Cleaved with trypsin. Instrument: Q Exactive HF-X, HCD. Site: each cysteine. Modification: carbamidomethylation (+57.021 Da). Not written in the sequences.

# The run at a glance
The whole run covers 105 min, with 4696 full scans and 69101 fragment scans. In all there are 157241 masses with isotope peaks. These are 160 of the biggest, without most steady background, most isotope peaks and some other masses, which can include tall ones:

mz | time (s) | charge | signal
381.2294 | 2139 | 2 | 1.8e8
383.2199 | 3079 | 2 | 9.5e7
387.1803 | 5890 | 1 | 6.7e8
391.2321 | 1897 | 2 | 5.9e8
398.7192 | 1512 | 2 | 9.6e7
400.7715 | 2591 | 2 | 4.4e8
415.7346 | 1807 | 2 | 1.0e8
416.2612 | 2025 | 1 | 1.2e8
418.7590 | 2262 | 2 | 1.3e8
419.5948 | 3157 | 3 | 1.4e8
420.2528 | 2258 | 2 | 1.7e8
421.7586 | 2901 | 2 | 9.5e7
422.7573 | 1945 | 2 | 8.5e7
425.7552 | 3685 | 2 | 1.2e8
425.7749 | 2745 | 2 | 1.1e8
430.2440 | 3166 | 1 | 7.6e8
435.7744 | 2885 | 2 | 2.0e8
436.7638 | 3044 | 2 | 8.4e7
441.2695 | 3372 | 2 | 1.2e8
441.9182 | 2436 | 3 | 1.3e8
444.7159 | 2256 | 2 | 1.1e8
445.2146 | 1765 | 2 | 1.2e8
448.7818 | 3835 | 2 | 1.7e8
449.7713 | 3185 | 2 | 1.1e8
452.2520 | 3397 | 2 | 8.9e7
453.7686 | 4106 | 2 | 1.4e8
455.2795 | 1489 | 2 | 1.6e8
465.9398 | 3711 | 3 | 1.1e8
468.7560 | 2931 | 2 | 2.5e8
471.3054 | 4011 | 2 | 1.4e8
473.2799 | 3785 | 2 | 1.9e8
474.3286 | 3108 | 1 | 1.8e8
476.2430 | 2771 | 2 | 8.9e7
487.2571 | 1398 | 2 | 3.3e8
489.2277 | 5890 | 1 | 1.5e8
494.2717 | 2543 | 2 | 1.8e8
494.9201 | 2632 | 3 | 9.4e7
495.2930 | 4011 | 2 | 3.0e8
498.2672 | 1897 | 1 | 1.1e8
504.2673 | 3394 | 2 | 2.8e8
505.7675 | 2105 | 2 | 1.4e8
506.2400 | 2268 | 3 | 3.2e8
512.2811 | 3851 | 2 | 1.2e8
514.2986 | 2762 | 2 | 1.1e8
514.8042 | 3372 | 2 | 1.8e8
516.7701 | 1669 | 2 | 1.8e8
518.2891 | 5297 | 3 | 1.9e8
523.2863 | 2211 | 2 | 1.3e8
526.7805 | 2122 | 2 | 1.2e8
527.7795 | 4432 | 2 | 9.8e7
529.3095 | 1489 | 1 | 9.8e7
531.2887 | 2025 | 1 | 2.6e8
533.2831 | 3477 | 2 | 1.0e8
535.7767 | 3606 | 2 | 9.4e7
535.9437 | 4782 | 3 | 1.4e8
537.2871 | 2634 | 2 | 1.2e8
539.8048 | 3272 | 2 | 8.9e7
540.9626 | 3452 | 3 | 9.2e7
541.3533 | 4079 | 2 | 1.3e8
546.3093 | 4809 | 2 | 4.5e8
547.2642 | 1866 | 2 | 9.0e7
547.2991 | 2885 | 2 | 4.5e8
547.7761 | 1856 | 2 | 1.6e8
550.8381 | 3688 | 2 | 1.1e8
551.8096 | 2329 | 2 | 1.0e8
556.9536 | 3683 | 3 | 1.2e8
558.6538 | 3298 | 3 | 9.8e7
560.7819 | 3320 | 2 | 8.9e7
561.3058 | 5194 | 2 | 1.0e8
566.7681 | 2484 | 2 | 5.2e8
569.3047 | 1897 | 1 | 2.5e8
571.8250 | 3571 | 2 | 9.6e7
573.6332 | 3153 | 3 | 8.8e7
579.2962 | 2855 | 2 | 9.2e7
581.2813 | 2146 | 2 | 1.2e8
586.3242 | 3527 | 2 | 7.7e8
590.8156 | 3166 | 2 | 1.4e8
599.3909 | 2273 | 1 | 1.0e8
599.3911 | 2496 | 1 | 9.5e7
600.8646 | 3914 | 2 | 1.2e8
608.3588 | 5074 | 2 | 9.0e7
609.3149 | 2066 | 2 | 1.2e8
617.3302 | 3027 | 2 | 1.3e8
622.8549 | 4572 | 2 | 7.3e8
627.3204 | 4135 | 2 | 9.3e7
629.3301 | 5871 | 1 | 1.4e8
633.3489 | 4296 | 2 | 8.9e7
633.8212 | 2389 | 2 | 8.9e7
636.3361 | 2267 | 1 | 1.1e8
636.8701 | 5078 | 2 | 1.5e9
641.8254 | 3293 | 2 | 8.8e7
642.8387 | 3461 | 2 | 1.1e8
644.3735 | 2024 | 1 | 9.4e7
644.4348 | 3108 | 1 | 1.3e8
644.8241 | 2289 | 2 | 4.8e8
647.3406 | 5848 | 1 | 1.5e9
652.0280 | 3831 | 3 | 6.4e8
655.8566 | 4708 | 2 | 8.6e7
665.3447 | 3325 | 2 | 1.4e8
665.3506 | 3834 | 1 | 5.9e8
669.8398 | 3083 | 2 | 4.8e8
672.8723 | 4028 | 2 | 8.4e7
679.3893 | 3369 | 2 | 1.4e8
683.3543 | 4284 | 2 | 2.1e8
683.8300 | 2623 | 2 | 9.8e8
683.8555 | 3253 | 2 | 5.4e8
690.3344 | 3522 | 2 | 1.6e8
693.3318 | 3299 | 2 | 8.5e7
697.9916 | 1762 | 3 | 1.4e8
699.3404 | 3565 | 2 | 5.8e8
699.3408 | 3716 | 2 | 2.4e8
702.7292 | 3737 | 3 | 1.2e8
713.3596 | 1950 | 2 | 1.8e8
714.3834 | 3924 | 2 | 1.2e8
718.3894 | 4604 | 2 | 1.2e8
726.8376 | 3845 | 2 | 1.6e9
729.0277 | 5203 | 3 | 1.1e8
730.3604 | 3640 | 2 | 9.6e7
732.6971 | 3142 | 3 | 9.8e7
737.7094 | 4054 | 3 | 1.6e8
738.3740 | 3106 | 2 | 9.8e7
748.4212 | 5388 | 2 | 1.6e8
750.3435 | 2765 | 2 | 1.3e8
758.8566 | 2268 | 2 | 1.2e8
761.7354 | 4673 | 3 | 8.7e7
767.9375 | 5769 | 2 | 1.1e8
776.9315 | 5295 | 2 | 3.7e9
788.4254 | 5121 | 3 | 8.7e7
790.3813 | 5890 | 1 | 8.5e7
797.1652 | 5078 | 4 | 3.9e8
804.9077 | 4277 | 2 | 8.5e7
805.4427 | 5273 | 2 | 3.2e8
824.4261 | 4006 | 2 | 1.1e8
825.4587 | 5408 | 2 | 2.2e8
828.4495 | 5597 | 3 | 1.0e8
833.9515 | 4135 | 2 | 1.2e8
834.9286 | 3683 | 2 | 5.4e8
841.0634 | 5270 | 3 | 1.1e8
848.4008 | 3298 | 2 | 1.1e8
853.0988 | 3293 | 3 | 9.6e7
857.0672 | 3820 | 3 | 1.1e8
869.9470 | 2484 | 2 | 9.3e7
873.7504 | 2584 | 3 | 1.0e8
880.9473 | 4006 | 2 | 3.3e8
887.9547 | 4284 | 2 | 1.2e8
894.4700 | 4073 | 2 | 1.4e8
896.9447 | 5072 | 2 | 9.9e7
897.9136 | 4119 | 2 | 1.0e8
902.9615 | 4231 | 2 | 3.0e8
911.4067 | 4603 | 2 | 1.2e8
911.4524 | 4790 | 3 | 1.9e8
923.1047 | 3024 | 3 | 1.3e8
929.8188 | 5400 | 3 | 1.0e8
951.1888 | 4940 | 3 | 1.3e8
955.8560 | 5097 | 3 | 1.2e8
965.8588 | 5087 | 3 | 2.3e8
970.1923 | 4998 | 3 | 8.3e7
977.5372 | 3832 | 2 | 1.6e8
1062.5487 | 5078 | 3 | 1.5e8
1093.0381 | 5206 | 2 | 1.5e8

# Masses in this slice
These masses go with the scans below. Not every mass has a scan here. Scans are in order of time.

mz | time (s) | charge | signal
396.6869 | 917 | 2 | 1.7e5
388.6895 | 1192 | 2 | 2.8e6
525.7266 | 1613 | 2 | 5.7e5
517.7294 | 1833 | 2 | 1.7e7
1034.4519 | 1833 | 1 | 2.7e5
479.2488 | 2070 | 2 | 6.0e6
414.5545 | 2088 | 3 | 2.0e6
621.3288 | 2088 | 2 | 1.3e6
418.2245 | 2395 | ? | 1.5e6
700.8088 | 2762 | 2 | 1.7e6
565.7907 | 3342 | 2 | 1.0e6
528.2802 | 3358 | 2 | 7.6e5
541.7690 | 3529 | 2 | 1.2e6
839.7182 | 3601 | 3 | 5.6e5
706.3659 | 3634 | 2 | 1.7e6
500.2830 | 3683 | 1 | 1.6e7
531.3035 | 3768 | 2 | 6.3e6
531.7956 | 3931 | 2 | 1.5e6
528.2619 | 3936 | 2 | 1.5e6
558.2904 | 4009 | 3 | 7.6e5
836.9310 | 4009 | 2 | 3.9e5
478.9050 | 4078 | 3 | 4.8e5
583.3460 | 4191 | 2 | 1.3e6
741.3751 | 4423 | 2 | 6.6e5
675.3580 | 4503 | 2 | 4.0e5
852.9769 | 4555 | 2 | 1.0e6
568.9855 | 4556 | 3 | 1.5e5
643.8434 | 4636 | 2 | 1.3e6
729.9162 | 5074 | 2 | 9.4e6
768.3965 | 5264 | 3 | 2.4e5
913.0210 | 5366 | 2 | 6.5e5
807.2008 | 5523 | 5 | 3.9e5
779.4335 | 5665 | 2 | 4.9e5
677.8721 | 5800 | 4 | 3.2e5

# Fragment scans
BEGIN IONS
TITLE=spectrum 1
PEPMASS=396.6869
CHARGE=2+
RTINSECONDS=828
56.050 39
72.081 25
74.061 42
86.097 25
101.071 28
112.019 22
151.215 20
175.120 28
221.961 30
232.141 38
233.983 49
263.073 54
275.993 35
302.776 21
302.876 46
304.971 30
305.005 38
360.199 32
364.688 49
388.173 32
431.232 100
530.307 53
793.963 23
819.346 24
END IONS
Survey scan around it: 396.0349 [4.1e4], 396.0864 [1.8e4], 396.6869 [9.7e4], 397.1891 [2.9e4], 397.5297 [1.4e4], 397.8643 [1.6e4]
Matched peaks:
| m/z | ion |
|---|---|
| 175.120 | y(1) +R |
| 232.141 | y(2) +G |
| 360.199 | y(3) +Q |
| 431.232 | y(4) +A |
| 530.307 | y(5) +V |
| 263.073 | b(2) +M[Oxidation]D |
| 364.688 | parent-CH4SO 2+ |
| 388.173 | parent-NH3 2+ |
| 72.081 | immonium V |
| 101.071 | immonium Q |
Proposed sequence: M[Oxidation]DVAQGR
Match confidence: 99%

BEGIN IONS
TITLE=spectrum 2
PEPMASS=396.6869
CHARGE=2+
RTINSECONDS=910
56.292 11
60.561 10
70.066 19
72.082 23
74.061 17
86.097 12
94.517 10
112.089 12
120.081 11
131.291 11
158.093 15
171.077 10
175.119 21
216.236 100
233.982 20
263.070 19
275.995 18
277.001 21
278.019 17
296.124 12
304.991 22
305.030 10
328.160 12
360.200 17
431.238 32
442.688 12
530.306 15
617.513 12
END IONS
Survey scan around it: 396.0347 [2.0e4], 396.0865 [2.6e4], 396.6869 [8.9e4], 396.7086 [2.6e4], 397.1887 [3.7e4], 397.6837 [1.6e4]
The same precursor as scan 1. The peaks in common include scan 1's b(2), y(1), y(3), y(4) and y(5).
Matched peaks:
| m/z | ion |
|---|---|
| 175.119 | y(1) +R |
| 360.200 | y(3) +QG |
| 431.238 | y(4) +A |
| 530.306 | y(5) +V |
| 263.070 | b(2) +M[Oxidation]D |
| 158.093 | y(1)-NH3 |
| 72.082 | immonium V |
| 112.089 | immonium R-NH3 |
Proposed sequence: M[Oxidation]DVAQGR
Match confidence: 98%

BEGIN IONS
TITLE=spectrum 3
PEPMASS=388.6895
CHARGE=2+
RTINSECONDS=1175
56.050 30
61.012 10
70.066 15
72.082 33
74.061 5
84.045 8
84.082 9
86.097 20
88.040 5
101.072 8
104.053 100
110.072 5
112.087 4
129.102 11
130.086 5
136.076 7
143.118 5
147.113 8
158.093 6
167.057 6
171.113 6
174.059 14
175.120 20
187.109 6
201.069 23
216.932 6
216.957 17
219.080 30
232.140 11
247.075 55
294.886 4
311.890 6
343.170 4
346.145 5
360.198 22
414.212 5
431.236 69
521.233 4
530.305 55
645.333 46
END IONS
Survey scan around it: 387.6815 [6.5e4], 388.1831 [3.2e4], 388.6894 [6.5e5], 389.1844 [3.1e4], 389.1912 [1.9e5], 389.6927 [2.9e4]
Compared with scan 1, this peptide measures about 15.99 Da lighter. Shared peaks include that scan's y(1), y(2), y(3), y(4) and y(5). Moved by the same mass: that scan's b(2) to 247.075.
Matched peaks:
| m/z | ion |
|---|---|
| 175.120 | y(1) +R |
| 232.140 | y(2) +G |
| 360.198 | y(3) +Q |
| 431.236 | y(4) +A |
| 530.305 | y(5) +V |
| 645.333 | y(6) +D |
| 247.075 | b(2) +MD |
| 346.145 | b(3) +V |
| 158.093 | y(1)-NH3 |
| 343.170 | y(3)-NH3 |
| 414.212 | y(4)-NH3 |
| 219.080 | a(2) |
| 143.118 | int VA-CO |
| 171.113 | int VA |
| 72.082 | immonium V |
| 84.045 | immonium Q-NH3 |
| 88.040 | immonium D |
| 101.072 | immonium Q |
| 104.053 | immonium M |
| 112.087 | immonium R-NH3 |
Proposed sequence: MDVAQGR
Match confidence: 99%

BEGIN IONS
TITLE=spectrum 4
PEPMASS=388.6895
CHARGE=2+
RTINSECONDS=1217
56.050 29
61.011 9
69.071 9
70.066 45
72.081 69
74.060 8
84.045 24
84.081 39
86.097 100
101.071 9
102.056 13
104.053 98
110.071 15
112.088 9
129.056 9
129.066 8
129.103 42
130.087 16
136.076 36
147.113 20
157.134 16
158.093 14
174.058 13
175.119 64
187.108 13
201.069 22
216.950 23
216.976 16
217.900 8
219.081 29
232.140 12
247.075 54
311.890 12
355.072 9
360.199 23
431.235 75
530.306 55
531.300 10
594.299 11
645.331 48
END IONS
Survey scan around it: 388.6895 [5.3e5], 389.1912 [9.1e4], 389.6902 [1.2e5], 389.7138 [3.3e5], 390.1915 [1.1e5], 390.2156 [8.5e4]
Same precursor as scan 3. Shared peaks include scan 3's b(2), y(1), y(2), y(3), y(4), y(5) and y(6).
Matched peaks:
| m/z | ion |
|---|---|
| 175.119 | y(1) +R |
| 232.140 | y(2) +G |
| 360.199 | y(3) +Q |
| 431.235 | y(4) +A |
| 530.306 | y(5) +V |
| 645.331 | y(6) +D |
| 247.075 | b(2) +MD |
| 158.093 | y(1)-NH3 |
| 219.081 | a(2) |
| 72.081 | immonium V |
| 84.045 | immonium Q-NH3 |
| 101.071 | immonium Q |
| 104.053 | immonium M |
| 112.088 | immonium R-NH3 |
Proposed sequence: MDVAQGR
Match confidence: 99%

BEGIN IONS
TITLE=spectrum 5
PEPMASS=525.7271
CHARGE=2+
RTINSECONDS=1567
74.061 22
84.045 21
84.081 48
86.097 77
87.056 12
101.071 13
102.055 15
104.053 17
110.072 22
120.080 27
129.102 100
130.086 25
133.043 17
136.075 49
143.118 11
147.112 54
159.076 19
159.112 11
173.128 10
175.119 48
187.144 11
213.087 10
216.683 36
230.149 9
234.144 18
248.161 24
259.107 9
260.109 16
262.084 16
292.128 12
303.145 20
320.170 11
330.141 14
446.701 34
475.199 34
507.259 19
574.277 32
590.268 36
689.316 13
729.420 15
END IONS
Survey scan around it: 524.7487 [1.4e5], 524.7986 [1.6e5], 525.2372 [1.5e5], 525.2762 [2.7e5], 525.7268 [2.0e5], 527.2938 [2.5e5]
Matched peaks:
| m/z | ion |
|---|---|
| 175.119 | y(1) +R |
| 590.268 | y(5) |
| 475.199 | y(9) 2+ |
| 159.076 | b(2) +TG |
| 330.141 | b(4) +GN |
| 74.061 | a(1) |
| 87.056 | immonium N |
| 104.053 | immonium M |
Proposed sequence: TGGNMPGM[Oxidation]NR
Match confidence: 75%
Lower-ranked matches: TGGNM[Oxidation]PGMNR (15%)

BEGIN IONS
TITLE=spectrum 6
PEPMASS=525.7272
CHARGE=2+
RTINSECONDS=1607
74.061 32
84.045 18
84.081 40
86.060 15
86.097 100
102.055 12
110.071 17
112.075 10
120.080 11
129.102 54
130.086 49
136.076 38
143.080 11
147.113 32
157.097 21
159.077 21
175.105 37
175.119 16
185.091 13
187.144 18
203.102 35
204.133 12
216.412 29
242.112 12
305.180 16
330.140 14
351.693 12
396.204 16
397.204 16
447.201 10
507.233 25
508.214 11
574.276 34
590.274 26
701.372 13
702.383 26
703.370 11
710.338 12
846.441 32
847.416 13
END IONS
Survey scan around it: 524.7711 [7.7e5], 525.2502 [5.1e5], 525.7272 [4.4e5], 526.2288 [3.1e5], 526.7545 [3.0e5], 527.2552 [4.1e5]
Matched peaks:
| m/z | ion |
|---|---|
| 175.119 | y(1) +R |
| 574.276 | y(5) |
| 159.077 | b(2) +TG |
| 330.140 | b(4) +GN |
| 74.061 | a(1) |
Proposed sequence: TGGNM[Oxidation]PGMNR
Match confidence: 55%
Lower-ranked matches: TGGNMPGM[Oxidation]NR (35%)

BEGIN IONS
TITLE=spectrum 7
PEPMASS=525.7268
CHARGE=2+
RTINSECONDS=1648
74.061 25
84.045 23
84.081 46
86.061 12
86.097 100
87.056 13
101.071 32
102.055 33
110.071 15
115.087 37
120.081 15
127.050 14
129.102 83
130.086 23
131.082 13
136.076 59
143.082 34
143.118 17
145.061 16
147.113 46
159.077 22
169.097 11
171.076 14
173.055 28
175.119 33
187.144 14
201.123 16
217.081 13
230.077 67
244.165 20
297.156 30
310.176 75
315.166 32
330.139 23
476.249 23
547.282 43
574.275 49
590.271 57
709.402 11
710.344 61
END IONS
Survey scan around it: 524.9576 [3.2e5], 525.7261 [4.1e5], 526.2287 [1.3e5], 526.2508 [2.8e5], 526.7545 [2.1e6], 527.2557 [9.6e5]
Matched peaks:
| m/z | ion |
|---|---|
| 175.119 | y(1) +R |
| 574.275 | y(5) |
| 159.077 | b(2) +TG |
| 330.139 | b(4) +GN |
| 74.061 | a(1) |
| 131.082 | a(2) |
| 87.056 | immonium N |
Proposed sequence: TGGNM[Oxidation]PGMNR
Match confidence: 45%
Lower-ranked matches: TGGNMPGM[Oxidation]NR (40%)

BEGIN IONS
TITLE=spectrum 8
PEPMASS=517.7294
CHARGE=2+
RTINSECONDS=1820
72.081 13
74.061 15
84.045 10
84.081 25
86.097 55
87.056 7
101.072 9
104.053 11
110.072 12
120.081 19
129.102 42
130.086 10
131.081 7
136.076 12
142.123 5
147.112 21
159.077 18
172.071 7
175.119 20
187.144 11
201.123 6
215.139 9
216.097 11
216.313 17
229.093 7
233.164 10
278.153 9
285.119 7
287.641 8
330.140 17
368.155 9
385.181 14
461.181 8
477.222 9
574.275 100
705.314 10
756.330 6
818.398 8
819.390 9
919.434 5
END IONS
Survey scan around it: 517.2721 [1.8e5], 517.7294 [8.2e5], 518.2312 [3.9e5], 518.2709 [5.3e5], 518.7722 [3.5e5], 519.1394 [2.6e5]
Matched peaks:
| m/z | ion |
|---|---|
| 175.119 | y(1) +R |
| 477.222 | y(4) +GMN |
| 574.275 | y(5) +P |
| 287.641 | y(5) 2+ |
| 705.314 | y(6) +M |
| 159.077 | b(2) +TG |
| 216.097 | b(3) +G |
| 330.140 | b(4) +N |
| 461.181 | b(5) +M |
| 74.061 | a(1) |
| 131.081 | a(2) |
| 229.093 | int GGN |
| 87.056 | immonium N |
| 104.053 | immonium M |
Proposed sequence: TGGNMPGMNR
Match confidence: 99%

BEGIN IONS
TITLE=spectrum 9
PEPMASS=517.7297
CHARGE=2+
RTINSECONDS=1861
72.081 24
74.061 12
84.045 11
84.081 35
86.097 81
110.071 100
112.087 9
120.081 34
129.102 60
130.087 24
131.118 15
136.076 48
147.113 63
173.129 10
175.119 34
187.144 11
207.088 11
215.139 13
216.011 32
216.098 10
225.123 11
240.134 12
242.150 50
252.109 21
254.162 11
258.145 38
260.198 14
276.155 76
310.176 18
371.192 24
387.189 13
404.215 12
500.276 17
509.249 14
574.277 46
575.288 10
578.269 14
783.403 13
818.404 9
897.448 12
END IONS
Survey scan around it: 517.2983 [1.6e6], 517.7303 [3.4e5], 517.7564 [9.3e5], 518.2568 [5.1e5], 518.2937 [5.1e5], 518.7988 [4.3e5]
The same precursor as scan 8. Shared peaks include scan 8's b(3), y(1) and y(5).
Matched peaks:
| m/z | ion |
|---|---|
| 175.119 | y(1) +R |
| 574.277 | y(5) |
| 216.098 | b(3) +TGG |
| 74.061 | a(1) |
| 112.087 | immonium R-NH3 |
Proposed sequence: TGGNMPGMNR
Match confidence: 60%
Lower-ranked matches: other (40%)

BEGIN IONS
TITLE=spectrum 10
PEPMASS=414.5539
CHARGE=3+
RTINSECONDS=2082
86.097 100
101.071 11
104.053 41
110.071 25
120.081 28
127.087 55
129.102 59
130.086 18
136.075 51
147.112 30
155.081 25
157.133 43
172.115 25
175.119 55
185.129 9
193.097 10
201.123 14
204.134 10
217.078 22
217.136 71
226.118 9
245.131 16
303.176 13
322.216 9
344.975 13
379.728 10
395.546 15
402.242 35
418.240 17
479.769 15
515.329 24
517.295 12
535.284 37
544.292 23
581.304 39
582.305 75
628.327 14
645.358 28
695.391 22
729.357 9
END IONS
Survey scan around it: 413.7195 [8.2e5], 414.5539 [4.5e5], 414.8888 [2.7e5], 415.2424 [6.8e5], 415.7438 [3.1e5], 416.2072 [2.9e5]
Matched peaks:
| m/z | ion |
|---|---|
| 175.119 | y(1) +R |
| 303.176 | y(2) +Q |
| 402.242 | y(3) +V |
| 515.329 | y(4) +L |
| 322.216 | y(5) 2+ +K |
| 379.728 | y(6) 2+ +D |
| 479.769 | y(8) 2+ +EA |
| 544.292 | y(9) 2+ +E |
| 395.546 | y(10) 3+ +P |
| 155.081 | b(2) +GP |
| 535.284 | y(9)-H2O 2+ |
| 127.087 | a(2) |
| 86.097 | immonium L/I |
| 101.071 | immonium Q |
Proposed sequence: GPEEADKLVQR
Match confidence: 99%

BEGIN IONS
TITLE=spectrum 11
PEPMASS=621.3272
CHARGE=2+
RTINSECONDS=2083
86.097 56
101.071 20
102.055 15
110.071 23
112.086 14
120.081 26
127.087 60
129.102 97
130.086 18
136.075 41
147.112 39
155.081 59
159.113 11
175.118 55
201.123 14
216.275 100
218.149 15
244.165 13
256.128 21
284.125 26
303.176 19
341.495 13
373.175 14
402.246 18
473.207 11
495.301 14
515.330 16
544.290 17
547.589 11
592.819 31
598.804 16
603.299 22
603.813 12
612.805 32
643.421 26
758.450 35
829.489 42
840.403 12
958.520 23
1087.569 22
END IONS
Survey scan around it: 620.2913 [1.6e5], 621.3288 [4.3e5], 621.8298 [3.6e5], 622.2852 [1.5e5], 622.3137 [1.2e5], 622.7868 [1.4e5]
The same neutral mass as scan 10, in a different charge state and at about the same time. Recurring here: that scan's b(2), y(1), y(2), y(3), y(4) and y(9) 2+.
Matched peaks:
| m/z | ion |
|---|---|
| 175.118 | y(1) +R |
| 303.176 | y(2) +Q |
| 402.246 | y(3) +V |
| 515.330 | y(4) +L |
| 643.421 | y(5) +K |
| 758.450 | y(6) +D |
| 829.489 | y(7) +A |
| 958.520 | y(8) +E |
| 1087.569 | y(9) +E |
| 544.290 | y(9) 2+ |
| 592.819 | y(10) 2+ +P |
| 155.081 | b(2) +GP |
| 284.125 | b(3) +E |
| 840.403 | b(8) |
| 127.087 | a(2) |
| 256.128 | a(3) |
| 612.805 | parent-NH3 2+ |
| 86.097 | immonium L/I |
| 101.071 | immonium Q |
| 102.055 | immonium E |
| 112.086 | immonium R-NH3 |
Proposed sequence: GPEEADKLVQR
Match confidence: 99%

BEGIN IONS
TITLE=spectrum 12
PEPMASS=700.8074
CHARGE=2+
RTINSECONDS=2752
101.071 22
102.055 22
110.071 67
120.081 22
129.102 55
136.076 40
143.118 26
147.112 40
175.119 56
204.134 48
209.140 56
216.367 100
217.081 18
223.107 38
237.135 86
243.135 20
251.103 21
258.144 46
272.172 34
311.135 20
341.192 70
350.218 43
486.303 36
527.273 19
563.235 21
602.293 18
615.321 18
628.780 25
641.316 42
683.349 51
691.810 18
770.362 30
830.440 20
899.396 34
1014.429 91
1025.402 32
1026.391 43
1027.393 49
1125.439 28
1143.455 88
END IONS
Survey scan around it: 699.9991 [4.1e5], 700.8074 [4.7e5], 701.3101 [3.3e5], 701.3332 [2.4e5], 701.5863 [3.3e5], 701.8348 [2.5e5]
Matched peaks:
| m/z | ion |
|---|---|
| 147.112 | y(1) +K |
| 204.134 | y(2) +G |
| 341.192 | y(3) +H |
| 527.273 | y(4) +W |
| 641.316 | y(5) +N |
| 770.362 | y(6) +E |
| 899.396 | y(7) +E |
| 1014.429 | y(8) +D |
| 1143.455 | y(9) +E |
| 628.780 | y(10) 2+ +I |
| 258.144 | b(3) +SGI |
| 129.102 | y(1)-H2O |
| 563.235 | y(9)-H2O 2+ |
| 691.810 | parent-H2O 2+ |
| 243.135 | int IE |
| 102.055 | immonium E |
| 110.071 | immonium H |
Proposed sequence: SGIEDEENWHGK
Match confidence: 99%

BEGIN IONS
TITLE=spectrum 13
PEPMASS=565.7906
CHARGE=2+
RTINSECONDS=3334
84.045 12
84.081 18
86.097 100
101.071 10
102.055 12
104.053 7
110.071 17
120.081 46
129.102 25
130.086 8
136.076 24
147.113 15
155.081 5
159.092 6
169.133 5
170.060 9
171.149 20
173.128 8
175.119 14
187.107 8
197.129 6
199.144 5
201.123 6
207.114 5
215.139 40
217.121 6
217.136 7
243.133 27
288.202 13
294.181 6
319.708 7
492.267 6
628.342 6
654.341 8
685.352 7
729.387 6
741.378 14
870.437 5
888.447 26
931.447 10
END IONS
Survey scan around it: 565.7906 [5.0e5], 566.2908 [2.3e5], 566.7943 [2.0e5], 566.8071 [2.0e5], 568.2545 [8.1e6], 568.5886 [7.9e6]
Matched peaks:
| m/z | ion |
|---|---|
| 147.113 | y(1) +K |
| 294.181 | y(2) +F |
| 654.341 | y(6) |
| 741.378 | y(7) +S |
| 888.447 | y(8) +F |
| 243.133 | b(2) +LE |
| 129.102 | y(1)-H2O |
| 130.086 | y(1)-NH3 |
| 870.437 | y(8)-H2O |
| 215.139 | a(2) |
| 84.045 | immonium E-H2O |
| 84.081 | immonium K-NH3 |
| 86.097 | immonium L/I |
| 102.055 | immonium E |
| 120.081 | immonium F |
Proposed sequence: LEFSSTATFK
Match confidence: 99%

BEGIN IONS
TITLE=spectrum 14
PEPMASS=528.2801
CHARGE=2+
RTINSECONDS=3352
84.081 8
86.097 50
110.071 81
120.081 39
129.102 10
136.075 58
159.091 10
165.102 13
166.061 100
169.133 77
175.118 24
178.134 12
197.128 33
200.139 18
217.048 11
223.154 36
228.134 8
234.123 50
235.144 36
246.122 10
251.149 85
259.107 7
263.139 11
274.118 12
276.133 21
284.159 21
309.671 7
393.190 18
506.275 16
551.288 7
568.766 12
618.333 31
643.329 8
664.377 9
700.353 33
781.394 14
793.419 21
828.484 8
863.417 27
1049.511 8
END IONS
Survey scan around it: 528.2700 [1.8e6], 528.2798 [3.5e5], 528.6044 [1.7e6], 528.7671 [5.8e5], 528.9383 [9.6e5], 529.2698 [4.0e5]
Matched peaks:
| m/z | ion |
|---|---|
| 175.118 | y(1) +R |
| 551.288 | y(4) +QFT |
| 664.377 | y(5) +I |
| 793.419 | y(6) +E |
| 263.139 | b(2) +YV |
| 235.144 | a(2) |
| 86.097 | immonium L/I |
| 120.081 | immonium F |
| 136.075 | immonium Y |
Proposed sequence: YVEIQFTR
Match confidence: 98%

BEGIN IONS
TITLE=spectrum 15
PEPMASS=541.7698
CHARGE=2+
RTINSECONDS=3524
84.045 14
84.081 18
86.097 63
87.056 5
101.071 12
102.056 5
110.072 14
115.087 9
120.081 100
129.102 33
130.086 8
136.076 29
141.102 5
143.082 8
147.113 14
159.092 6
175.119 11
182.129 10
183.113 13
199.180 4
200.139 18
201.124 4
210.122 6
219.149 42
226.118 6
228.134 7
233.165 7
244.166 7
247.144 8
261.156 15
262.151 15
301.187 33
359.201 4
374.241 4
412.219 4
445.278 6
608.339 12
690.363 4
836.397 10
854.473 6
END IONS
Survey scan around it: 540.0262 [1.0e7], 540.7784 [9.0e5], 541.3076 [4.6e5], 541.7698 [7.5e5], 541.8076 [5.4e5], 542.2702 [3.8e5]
Matched peaks:
| m/z | ion |
|---|---|
| 147.113 | y(1) +K |
| 301.187 | y(3) +PG |
| 836.397 | y(7) |
| 247.144 | b(2) +FV |
| 129.102 | y(1)-H2O |
| 130.086 | y(1)-NH3 |
| 412.219 | y(4)-H2O |
| 219.149 | a(2) |
| 84.045 | immonium E-H2O |
| 84.081 | immonium K-NH3 |
| 102.056 | immonium E |
| 120.081 | immonium F |
| 136.076 | immonium Y |
| 159.092 | immonium W |
Proposed sequence: FVGWYEPGK
Match confidence: 90%

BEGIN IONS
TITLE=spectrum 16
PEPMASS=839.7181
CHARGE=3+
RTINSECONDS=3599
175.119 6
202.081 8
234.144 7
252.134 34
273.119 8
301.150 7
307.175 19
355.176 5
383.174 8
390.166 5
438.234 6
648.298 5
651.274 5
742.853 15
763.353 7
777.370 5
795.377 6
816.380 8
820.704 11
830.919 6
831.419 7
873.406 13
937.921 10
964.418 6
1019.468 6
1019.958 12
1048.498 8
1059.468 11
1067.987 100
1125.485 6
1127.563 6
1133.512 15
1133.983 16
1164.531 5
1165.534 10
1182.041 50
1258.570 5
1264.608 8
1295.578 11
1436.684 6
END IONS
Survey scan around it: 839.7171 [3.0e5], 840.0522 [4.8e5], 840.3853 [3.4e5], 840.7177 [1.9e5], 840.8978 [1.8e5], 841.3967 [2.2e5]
Matched peaks:
| m/z | ion |
|---|---|
| 175.119 | y(1) +R |
| 742.853 | y(13) 2+ |
| 816.380 | y(14) 2+ +F |
| 873.406 | y(15) 2+ +N |
| 937.921 | y(16) 2+ +E |
| 1019.468 | y(17) 2+ +Y |
| 1067.987 | y(18) 2+ +P |
| 1133.512 | y(19) 2+ +M |
| 1182.041 | y(20) 2+ +P |
| 820.704 | y(21) 3+ +P |
| 252.134 | b(3) +GPP |
| 383.174 | b(4) +M |
| 1059.468 | y(18)-NH3 2+ |
| 390.166 | int PYE |
| 651.274 | int PYENF |
Proposed sequence: GPPMPYENFPEPSEESASE[Methyl]RPR
Match confidence: 5%
Lower-ranked matches: GPPMPYENFPEPSE[Methyl]ESASERPR (5%); GPPMPYENFPE[Methyl]PSEESASERPR (5%); GPPMPYENFPEPSEE[Methyl]SASERPR (5%); other (80%)

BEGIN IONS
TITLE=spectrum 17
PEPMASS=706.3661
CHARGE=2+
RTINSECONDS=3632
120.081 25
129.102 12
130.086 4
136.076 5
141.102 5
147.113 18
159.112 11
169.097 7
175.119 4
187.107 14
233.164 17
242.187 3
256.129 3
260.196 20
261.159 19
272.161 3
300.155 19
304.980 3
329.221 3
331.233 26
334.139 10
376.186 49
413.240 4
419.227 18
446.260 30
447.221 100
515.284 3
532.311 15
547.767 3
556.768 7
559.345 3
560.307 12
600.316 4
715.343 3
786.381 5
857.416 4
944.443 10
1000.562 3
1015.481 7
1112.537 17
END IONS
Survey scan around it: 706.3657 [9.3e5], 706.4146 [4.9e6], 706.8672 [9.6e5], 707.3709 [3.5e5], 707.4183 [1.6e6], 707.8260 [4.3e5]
Matched peaks:
| m/z | ion |
|---|---|
| 175.119 | y(1) +R |
| 600.316 | y(4) +VYY |
| 715.343 | y(5) +D |
| 786.381 | y(6) +A |
| 857.416 | y(7) +A |
| 944.443 | y(8) +S |
| 1015.481 | y(9) +A |
| 1112.537 | y(10) +P |
| 556.768 | y(10) 2+ |
| 187.107 | b(2) +SV |
| 547.767 | y(10)-H2O 2+ |
| 169.097 | b(2)-H2O |
| 159.112 | a(2) |
| 136.076 | immonium Y |
Proposed sequence: SVLPASAADVYYR
Match confidence: 99%

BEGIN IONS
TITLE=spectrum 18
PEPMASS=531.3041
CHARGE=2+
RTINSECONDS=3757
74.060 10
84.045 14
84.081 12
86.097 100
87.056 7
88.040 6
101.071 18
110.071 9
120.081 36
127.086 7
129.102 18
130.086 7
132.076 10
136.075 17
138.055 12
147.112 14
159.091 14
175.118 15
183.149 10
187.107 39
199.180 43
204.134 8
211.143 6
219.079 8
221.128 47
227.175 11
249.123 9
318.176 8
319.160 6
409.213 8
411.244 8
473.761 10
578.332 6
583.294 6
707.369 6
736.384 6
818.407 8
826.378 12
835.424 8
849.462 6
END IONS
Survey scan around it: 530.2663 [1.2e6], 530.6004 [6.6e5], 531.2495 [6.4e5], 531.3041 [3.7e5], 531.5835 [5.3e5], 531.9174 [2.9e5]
Matched peaks:
| m/z | ion |
|---|---|
| 147.112 | y(1) +K |
| 204.134 | y(2) +G |
| 318.176 | y(3) +N |
| 578.332 | y(5) +FL |
| 707.369 | y(6) +E |
| 835.424 | y(7) +Q |
| 227.175 | b(2) +LL |
| 129.102 | y(1)-H2O |
| 130.086 | y(1)-NH3 |
| 187.107 | y(2)-NH3 |
| 818.407 | y(7)-NH3 |
| 409.213 | y(7)-H2O 2+ |
| 199.180 | a(2) |
| 84.045 | immonium E-H2O |
| 84.081 | immonium K-NH3 |
| 86.097 | immonium L/I |
| 87.056 | immonium N |
| 101.071 | immonium Q |
| 120.081 | immonium F |
Proposed sequence: LLQEFLNGK
Match confidence: 99%

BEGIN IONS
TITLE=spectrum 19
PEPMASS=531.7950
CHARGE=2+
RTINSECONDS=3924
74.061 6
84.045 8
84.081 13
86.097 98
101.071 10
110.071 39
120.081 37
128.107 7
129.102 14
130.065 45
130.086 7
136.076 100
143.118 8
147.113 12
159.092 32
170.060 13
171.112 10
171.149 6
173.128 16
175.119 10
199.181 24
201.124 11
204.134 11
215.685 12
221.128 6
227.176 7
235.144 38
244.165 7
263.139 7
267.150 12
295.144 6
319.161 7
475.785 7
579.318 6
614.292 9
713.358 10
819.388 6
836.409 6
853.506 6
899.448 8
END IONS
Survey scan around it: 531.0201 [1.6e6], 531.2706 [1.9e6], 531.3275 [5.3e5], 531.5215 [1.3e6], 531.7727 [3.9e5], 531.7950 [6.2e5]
Against scan 18, this peptide measures about 0.98 Da heavier. The peaks in common include that scan's b(2), y(1) and y(2). Moved by the same mass: that scan's y(3) to 319.161, y(5) to 579.318, y(7) to 836.409.
Matched peaks:
| m/z | ion |
|---|---|
| 147.113 | y(1) +K |
| 204.134 | y(2) +G |
| 319.161 | y(3) +N[Deamidated] |
| 579.318 | y(5) +FL |
| 836.409 | y(7) +QE |
| 227.176 | b(2) +LL |
| 129.102 | y(1)-H2O |
| 130.086 | y(1)-NH3 |
| 819.388 | y(7)-NH3 |
| 899.448 | b(8)-NH3 |
| 199.181 | a(2) |
| 84.045 | immonium E-H2O |
| 84.081 | immonium K-NH3 |
| 86.097 | immonium L/I |
| 101.071 | immonium Q |
| 120.081 | immonium F |
Proposed sequence: LLQEFLN[Deamidated]GK
Match confidence: 80%
Lower-ranked matches: other (20%)

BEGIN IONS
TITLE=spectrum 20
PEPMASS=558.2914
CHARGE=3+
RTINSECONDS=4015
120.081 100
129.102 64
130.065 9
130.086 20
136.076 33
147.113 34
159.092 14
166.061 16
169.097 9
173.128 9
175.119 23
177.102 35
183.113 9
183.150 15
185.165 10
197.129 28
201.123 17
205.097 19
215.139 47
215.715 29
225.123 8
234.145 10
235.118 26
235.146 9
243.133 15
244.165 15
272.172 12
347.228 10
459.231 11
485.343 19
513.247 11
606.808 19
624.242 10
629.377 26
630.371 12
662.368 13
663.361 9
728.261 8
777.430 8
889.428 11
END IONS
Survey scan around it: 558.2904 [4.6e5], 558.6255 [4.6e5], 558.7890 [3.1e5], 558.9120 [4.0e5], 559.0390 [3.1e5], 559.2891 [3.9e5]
Matched peaks:
| m/z | ion |
|---|---|
| 147.113 | y(1) +K |
| 234.145 | y(2) +S |
| 347.228 | y(3) +L |
| 662.368 | y(6) +DTV |
| 513.247 | b(4) |
| 129.102 | y(1)-H2O |
| 130.086 | y(1)-NH3 |
| 215.139 | y(4)-NH3 2+ |
| 120.081 | immonium F |
Proposed sequence: FDLHPNSSLDTVLSK
Match confidence: 90%

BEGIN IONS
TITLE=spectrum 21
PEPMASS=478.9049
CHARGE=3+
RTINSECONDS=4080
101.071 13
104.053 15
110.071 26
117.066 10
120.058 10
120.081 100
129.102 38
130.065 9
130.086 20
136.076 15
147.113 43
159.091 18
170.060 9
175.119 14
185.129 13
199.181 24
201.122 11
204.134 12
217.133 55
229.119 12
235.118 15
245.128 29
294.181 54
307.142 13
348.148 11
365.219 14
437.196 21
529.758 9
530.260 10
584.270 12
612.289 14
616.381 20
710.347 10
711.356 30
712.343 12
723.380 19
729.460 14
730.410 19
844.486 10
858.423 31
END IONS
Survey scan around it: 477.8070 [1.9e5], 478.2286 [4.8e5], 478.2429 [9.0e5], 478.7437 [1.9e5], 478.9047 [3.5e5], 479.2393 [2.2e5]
Matched peaks:
| m/z | ion |
|---|---|
| 147.113 | y(1) +K |
| 204.134 | y(2) +G |
| 723.380 | y(7) |
| 235.118 | b(2) +HP |
| 437.196 | b(4) +MA |
| 129.102 | y(1)-H2O |
| 130.086 | y(1)-NH3 |
| 348.148 | b(3)-H2O |
| 101.071 | immonium Q |
| 104.053 | immonium M |
| 110.071 | immonium H |
| 120.081 | immonium F |
Proposed sequence: HPMAFQPFGFAGK
Match confidence: 99%

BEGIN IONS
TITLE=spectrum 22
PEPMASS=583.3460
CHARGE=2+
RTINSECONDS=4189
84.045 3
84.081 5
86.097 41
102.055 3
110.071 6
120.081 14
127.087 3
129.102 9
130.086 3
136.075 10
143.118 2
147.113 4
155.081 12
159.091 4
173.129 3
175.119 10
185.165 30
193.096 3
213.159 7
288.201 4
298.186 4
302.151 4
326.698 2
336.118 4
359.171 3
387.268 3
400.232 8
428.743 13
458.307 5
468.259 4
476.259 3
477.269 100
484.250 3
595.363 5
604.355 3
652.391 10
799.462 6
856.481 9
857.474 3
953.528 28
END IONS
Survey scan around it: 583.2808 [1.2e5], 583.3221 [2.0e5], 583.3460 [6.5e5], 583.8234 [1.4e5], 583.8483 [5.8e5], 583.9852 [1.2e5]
Matched peaks:
| m/z | ion |
|---|---|
| 175.119 | y(1) +R |
| 288.201 | y(2) +L |
| 387.268 | y(3) +V |
| 458.307 | y(4) +A |
| 595.363 | y(5) +H |
| 298.186 | y(5) 2+ |
| 652.391 | y(6) +G |
| 326.698 | y(6) 2+ |
| 799.462 | y(7) +F |
| 400.232 | y(7) 2+ |
| 856.481 | y(8) +G |
| 428.743 | y(8) 2+ |
| 953.528 | y(9) +P |
| 477.269 | y(9) 2+ |
| 213.159 | b(2) +VI |
| 185.165 | a(2) |
| 127.087 | int PG-CO |
| 155.081 | int PG |
| 302.151 | int PGF |
| 359.171 | int PGFG |
| 86.097 | immonium L/I |
| 110.071 | immonium H |
| 120.081 | immonium F |
Proposed sequence: VIPGFGHAVLR
Match confidence: 99%

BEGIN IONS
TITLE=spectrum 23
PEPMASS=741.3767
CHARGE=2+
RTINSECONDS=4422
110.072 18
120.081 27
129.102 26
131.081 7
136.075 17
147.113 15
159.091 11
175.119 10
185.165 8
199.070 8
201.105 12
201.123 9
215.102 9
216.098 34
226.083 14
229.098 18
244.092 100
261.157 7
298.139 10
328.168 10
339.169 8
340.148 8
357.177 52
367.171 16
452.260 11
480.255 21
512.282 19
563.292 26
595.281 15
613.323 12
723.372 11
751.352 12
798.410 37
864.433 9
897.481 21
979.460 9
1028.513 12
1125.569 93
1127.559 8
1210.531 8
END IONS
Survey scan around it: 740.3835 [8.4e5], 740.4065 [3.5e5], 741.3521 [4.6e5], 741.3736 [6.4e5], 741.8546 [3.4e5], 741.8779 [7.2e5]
Matched peaks:
| m/z | ion |
|---|---|
| 147.113 | y(1) +K |
| 512.282 | y(4) +HLD |
| 798.410 | y(8) |
| 897.481 | y(9) +V |
| 1028.513 | y(10) +M |
| 1125.569 | y(11) +P |
| 563.292 | y(11) 2+ |
| 244.092 | b(2) +NE |
| 357.177 | b(3) +L |
| 129.102 | y(1)-H2O |
| 723.372 | y(7)-H2O |
| 226.083 | b(2)-H2O |
| 339.169 | b(3)-H2O |
| 340.148 | b(3)-NH3 |
| 216.098 | a(2) |
| 328.168 | int PMV |
| 367.171 | int GATH |
| 110.072 | immonium H |
Proposed sequence: NELPMVGGATHLDK
Match confidence: 99%

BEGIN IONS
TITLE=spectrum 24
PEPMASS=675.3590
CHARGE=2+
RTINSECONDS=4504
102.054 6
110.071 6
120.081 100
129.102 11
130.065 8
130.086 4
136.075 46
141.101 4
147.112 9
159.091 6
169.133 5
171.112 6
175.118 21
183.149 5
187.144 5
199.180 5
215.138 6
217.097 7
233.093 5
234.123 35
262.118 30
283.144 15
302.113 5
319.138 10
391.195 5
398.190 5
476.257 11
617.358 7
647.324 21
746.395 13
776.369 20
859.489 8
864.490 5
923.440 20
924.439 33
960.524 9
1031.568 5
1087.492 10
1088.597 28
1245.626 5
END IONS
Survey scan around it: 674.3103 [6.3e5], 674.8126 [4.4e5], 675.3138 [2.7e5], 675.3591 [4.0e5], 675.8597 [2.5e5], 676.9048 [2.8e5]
Matched peaks:
| m/z | ion |
|---|---|
| 175.118 | y(1) +R |
| 391.195 | y(3) +TD |
| 617.358 | y(5) +II |
| 746.395 | y(6) +E |
| 859.489 | y(7) +L |
| 960.524 | y(8) +T |
| 1031.568 | y(9) +A |
| 1088.597 | y(10) +G |
| 262.118 | b(2) +NF |
| 319.138 | b(3) +G |
| 302.113 | b(3)-NH3 |
| 234.123 | a(2) |
| 187.144 | int TL-CO |
| 215.138 | int TL |
| 102.054 | immonium E |
| 120.081 | immonium F |
Proposed sequence: NFGATLEIITDR
Match confidence: 99%

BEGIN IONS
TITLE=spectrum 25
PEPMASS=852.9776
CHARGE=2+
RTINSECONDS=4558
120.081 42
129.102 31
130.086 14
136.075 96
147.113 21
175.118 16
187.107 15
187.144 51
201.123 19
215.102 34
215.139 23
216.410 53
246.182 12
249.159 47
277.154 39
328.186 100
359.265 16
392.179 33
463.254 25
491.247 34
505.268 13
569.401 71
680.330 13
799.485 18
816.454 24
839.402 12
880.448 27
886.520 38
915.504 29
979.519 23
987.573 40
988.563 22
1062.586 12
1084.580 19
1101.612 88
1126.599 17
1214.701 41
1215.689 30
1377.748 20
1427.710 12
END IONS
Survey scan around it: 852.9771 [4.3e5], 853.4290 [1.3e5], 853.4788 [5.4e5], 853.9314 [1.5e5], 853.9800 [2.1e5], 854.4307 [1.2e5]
Matched peaks:
| m/z | ion |
|---|---|
| 147.113 | y(1) +K |
| 569.401 | y(5) |
| 799.485 | y(7) +TE |
| 886.520 | y(8) +S |
| 987.573 | y(9) +T |
| 1101.612 | y(10) +N |
| 1214.701 | y(11) +L |
| 1377.748 | y(12) +Y |
| 215.102 | b(2) +VD |
| 328.186 | b(3) +I |
| 491.247 | b(4) +Y |
| 129.102 | y(1)-H2O |
| 130.086 | y(1)-NH3 |
| 1084.580 | y(10)-NH3 |
| 187.107 | a(2) |
| 463.254 | a(4) |
| 249.159 | int IY-CO |
| 277.154 | int IY |
| 392.179 | int DIY |
| 505.268 | int DIYL |
| 136.075 | immonium Y |
Proposed sequence: VDIYLNTSTEPVLLK
Match confidence: 99%

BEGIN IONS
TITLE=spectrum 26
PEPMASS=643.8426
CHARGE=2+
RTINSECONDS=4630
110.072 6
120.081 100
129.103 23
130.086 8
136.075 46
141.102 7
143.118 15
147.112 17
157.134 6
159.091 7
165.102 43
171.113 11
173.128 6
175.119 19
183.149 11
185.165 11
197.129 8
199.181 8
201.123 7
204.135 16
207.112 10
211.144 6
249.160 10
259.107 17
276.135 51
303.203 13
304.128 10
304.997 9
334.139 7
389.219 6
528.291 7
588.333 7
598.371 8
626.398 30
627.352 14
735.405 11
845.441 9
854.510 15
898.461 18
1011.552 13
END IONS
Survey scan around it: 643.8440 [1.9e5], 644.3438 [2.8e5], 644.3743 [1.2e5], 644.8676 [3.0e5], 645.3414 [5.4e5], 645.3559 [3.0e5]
Matched peaks:
| m/z | ion |
|---|---|
| 147.112 | y(1) +K |
| 204.135 | y(2) +G |
| 303.203 | y(3) +V |
| 588.333 | y(6) +EGV |
| 735.405 | y(7) +F |
| 898.461 | y(8) +Y |
| 1011.552 | y(9) +I |
| 276.135 | b(2) +FQ |
| 389.219 | b(3) +I |
| 129.103 | y(1)-H2O |
| 130.086 | y(1)-NH3 |
| 259.107 | b(2)-NH3 |
| 334.139 | int FEG |
| 120.081 | immonium F |
| 136.075 | immonium Y |
Proposed sequence: FQIYFEGVVGK
Match confidence: 99%

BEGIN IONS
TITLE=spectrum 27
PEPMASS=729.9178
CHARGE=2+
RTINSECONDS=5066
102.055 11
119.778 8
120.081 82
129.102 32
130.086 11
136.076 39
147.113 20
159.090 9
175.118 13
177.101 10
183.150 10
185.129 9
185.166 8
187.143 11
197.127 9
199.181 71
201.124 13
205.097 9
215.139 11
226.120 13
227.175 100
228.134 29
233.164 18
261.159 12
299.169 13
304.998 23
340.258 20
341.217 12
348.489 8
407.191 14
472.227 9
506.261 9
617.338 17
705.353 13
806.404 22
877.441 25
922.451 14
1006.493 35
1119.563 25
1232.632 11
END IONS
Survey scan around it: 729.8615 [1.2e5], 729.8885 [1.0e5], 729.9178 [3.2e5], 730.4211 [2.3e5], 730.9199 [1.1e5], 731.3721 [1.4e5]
Matched peaks:
| m/z | ion |
|---|---|
| 147.113 | y(1) +K |
| 407.191 | y(3) +ME |
| 506.261 | y(4) +V |
| 705.353 | y(6) +AQ |
| 806.404 | y(7) +T |
| 1006.493 | y(9) +E[Methyl]G |
| 1119.563 | y(10) +L |
| 1232.632 | y(11) +L |
| 227.175 | b(2) +LL |
| 340.258 | b(3) +L |
| 129.102 | y(1)-H2O |
| 130.086 | y(1)-NH3 |
| 199.181 | a(2) |
| 228.134 | int QV |
| 299.169 | int AQV |
| 102.055 | immonium E |
Proposed sequence: LLLLE[Methyl]GTAQVMEK
Match confidence: 25%
Lower-ranked matches: other (75%)

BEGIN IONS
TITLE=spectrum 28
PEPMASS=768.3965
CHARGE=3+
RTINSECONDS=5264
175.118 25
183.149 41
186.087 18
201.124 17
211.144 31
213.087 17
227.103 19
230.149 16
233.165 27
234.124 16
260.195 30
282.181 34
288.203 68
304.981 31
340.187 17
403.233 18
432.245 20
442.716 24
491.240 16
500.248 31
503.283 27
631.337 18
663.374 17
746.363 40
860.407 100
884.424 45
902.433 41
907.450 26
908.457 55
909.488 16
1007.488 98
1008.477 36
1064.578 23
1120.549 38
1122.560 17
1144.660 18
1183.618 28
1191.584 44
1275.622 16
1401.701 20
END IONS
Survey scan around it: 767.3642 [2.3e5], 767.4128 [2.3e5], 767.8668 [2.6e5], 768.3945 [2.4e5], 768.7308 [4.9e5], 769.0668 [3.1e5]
Matched peaks:
| m/z | ion |
|---|---|
| 260.195 | y(2) +IK |
| 432.245 | y(4) +GD |
| 503.283 | y(5) +A |
| 631.337 | y(6) +Q |
| 746.363 | y(7) +D |
| 860.407 | y(8) +N |
| 1007.488 | y(9) +F |
| 1120.549 | y(10) +L |
| 1191.584 | y(11) +A |
| 902.433 | b(9) |
| 1183.618 | b(12) +PLA |
| 1008.477 | y(19)-H2O 2+ |
| 884.424 | b(9)-H2O |
| 183.149 | int PL-CO |
| 186.087 | int QG |
| 201.124 | int VT |
| 211.144 | int PL |
| 282.181 | int PLA |
Proposed sequence: LGVSQGCVTPLALFNDQAGDIK
Match confidence: 90%

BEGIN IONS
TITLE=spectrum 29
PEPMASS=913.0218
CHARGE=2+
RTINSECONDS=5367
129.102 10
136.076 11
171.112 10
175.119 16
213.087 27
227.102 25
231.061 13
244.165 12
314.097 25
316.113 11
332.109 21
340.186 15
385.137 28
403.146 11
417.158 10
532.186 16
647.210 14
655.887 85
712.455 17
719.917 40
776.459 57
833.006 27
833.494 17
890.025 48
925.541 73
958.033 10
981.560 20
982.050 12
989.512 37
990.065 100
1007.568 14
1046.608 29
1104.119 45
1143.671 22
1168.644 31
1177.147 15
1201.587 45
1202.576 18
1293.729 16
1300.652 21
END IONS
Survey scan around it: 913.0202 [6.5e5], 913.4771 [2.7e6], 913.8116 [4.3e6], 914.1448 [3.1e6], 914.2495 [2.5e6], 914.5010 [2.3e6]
Matched peaks:
| m/z | ion |
|---|---|
| 712.455 | y(6) |
| 171.112 | b(2) +AV |
| 129.102 | y(1)-H2O |
Proposed sequence: AVASLLETNVDPELLIK
Match confidence: 30%
Lower-ranked matches: other (70%)

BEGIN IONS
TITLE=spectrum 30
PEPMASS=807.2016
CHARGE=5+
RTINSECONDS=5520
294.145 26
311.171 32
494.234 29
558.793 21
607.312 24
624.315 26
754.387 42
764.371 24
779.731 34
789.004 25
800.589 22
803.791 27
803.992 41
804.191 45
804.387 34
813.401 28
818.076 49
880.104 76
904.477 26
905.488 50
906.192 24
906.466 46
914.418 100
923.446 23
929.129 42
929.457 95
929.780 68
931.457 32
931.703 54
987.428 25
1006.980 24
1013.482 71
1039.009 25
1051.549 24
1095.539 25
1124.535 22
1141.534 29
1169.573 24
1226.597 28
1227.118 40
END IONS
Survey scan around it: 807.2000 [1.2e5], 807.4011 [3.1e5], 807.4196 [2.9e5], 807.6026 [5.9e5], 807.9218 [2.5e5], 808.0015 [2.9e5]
Matched peaks:
| m/z | ion |
|---|---|
| 494.234 | y(4) |
| 607.312 | y(5) +L |
| 754.387 | y(6) +F |
| 914.418 | y(7) +C |
| 1013.482 | y(8) +V |
| 1141.534 | y(9) +Q |
| 1039.009 | y(17) 2+ |
| 1095.539 | y(18) 2+ +I |
| 779.731 | y(19) 3+ +F |
| 1226.597 | y(20) 2+ +D |
| 818.076 | y(20) 3+ |
| 880.104 | y(21) 3+ +W |
| 929.129 | y(22) 3+ +F |
| 311.171 | b(3) +NPV |
| 905.488 | b(8) |
| 558.793 | b(10) 2+ +PN |
| 624.315 | b(11) 2+ +M |
| 1124.535 | y(9)-NH3 |
| 923.446 | y(15)-NH3 2+ |
| 294.145 | b(3)-NH3 |
| 803.791 | parent-NH3 5+ |
| 803.992 | parent-NH3 5+ isotope |
| 804.191 | parent-NH3 5+ 2nd isotope |
| 804.387 | parent-NH3 5+ 3rd isotope |
| 929.457 | y(22) 3+ isotope |
Proposed sequence: NPVTHLKDPNMFWDFITLRPETTHQVCFLFGDR
Match confidence: 90%

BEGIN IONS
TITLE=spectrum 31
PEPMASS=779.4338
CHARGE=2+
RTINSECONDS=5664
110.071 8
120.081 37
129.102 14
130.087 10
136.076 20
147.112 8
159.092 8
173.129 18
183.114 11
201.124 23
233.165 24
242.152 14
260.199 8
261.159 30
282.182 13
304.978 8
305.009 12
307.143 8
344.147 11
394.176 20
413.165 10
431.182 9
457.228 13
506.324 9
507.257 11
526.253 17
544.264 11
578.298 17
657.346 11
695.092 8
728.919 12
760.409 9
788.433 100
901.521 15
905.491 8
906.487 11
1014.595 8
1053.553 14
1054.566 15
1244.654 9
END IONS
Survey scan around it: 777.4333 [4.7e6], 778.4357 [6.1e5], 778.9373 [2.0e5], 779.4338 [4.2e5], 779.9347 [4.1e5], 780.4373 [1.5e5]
Matched peaks:
| m/z | ion |
|---|---|
| 147.112 | y(1) +K |
| 307.143 | y(2) +C |
| 394.176 | y(3) +S |
| 507.257 | y(4) +L |
| 578.298 | y(5) +A |
| 788.433 | y(7) +PI |
| 901.521 | y(8) +I |
| 1014.595 | y(9) +L |
| 1244.654 | y(11) +DD |
| 201.124 | b(2) +IS |
| 544.264 | b(5) +LDD |
| 657.346 | b(6) +L |
| 129.102 | y(1)-H2O |
| 130.087 | y(1)-NH3 |
| 183.114 | b(2)-H2O |
| 526.253 | b(5)-H2O |
| 173.129 | a(2) |
| 282.182 | int PIA |
| 344.147 | int LDD |
| 457.228 | int LDDL |
Proposed sequence: ISLDDLIPIALSCK
Match confidence: 99%

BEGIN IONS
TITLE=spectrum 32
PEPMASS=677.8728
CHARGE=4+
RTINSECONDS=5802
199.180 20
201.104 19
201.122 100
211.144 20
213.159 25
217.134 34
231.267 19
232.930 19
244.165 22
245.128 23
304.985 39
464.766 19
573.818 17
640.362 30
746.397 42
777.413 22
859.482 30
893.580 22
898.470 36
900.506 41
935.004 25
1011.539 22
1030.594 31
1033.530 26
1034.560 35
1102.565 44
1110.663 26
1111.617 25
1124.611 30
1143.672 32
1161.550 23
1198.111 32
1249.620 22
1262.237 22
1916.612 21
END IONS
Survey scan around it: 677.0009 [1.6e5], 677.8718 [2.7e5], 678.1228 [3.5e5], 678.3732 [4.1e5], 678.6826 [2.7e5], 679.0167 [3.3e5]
Matched peaks:
| m/z | ion |
|---|---|
| 746.397 | y(6) |
| 859.482 | y(7) +I |
| 1102.565 | y(9) +NE |
| 1249.620 | y(10) +F |
| 935.004 | y(15) 2+ |
| 1198.111 | y(21) 2+ |
| 201.122 | b(2) +SI |
Proposed sequence: SIIGN[Deamidated]GVVVHIQQLFNEIEENVKK
Match confidence: 75%
Lower-ranked matches: SIIGNGVVVHIQ[Deamidated]QLFNEIEENVKK (5%); SIIGNGVVVHIQQ[Deamidated]LFNEIEENVKK (5%)

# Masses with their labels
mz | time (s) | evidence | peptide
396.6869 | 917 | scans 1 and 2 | M[Oxidation]DVAQGR
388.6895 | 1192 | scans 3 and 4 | MDVAQGR
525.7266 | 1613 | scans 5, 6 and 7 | TGGNMPGM[Oxidation]NR (site uncertain)
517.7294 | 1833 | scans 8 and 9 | TGGNMPGMNR
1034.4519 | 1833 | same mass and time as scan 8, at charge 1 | TGGNMPGMNR
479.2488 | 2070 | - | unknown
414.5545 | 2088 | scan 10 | GPEEADKLVQR
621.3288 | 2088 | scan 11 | GPEEADKLVQR
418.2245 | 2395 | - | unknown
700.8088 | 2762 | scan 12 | SGIEDEENWHGK
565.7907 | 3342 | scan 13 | LEFSSTATFK
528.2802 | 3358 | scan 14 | YVEIQFTR
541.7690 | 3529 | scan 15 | FVGWYEPGK
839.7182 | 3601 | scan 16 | GPPMPYENFPEPSEESASE[Methyl]RPR (only a guess)
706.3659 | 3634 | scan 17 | SVLPASAADVYYR
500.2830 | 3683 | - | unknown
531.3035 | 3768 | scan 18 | LLQEFLNGK
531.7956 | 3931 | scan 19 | LLQEFLN[Deamidated]GK (uncertain)
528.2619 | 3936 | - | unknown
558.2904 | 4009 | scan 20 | FDLHPNSSLDTVLSK
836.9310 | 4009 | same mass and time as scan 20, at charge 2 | FDLHPNSSLDTVLSK
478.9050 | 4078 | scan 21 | HPMAFQPFGFAGK
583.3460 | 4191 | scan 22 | VIPGFGHAVLR
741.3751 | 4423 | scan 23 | NELPMVGGATHLDK
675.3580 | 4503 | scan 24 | NFGATLEIITDR
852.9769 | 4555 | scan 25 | VDIYLNTSTEPVLLK
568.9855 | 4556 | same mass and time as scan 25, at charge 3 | VDIYLNTSTEPVLLK
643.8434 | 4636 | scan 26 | FQIYFEGVVGK
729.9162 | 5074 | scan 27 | LLLLE[Methyl]GTAQVMEK (only a guess)
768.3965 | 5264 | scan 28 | LGVSQGCVTPLALFNDQAGDIK
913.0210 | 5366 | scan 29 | AVASLLETNVDPELLIK (only a guess)
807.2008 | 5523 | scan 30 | NPVTHLKDPNMFWDFITLRPETTHQVCFLFGDR
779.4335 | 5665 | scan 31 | ISLDDLIPIALSCK
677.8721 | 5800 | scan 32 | SIIGN[Deamidated]GVVVHIQQLFNEIEENVKK (uncertain)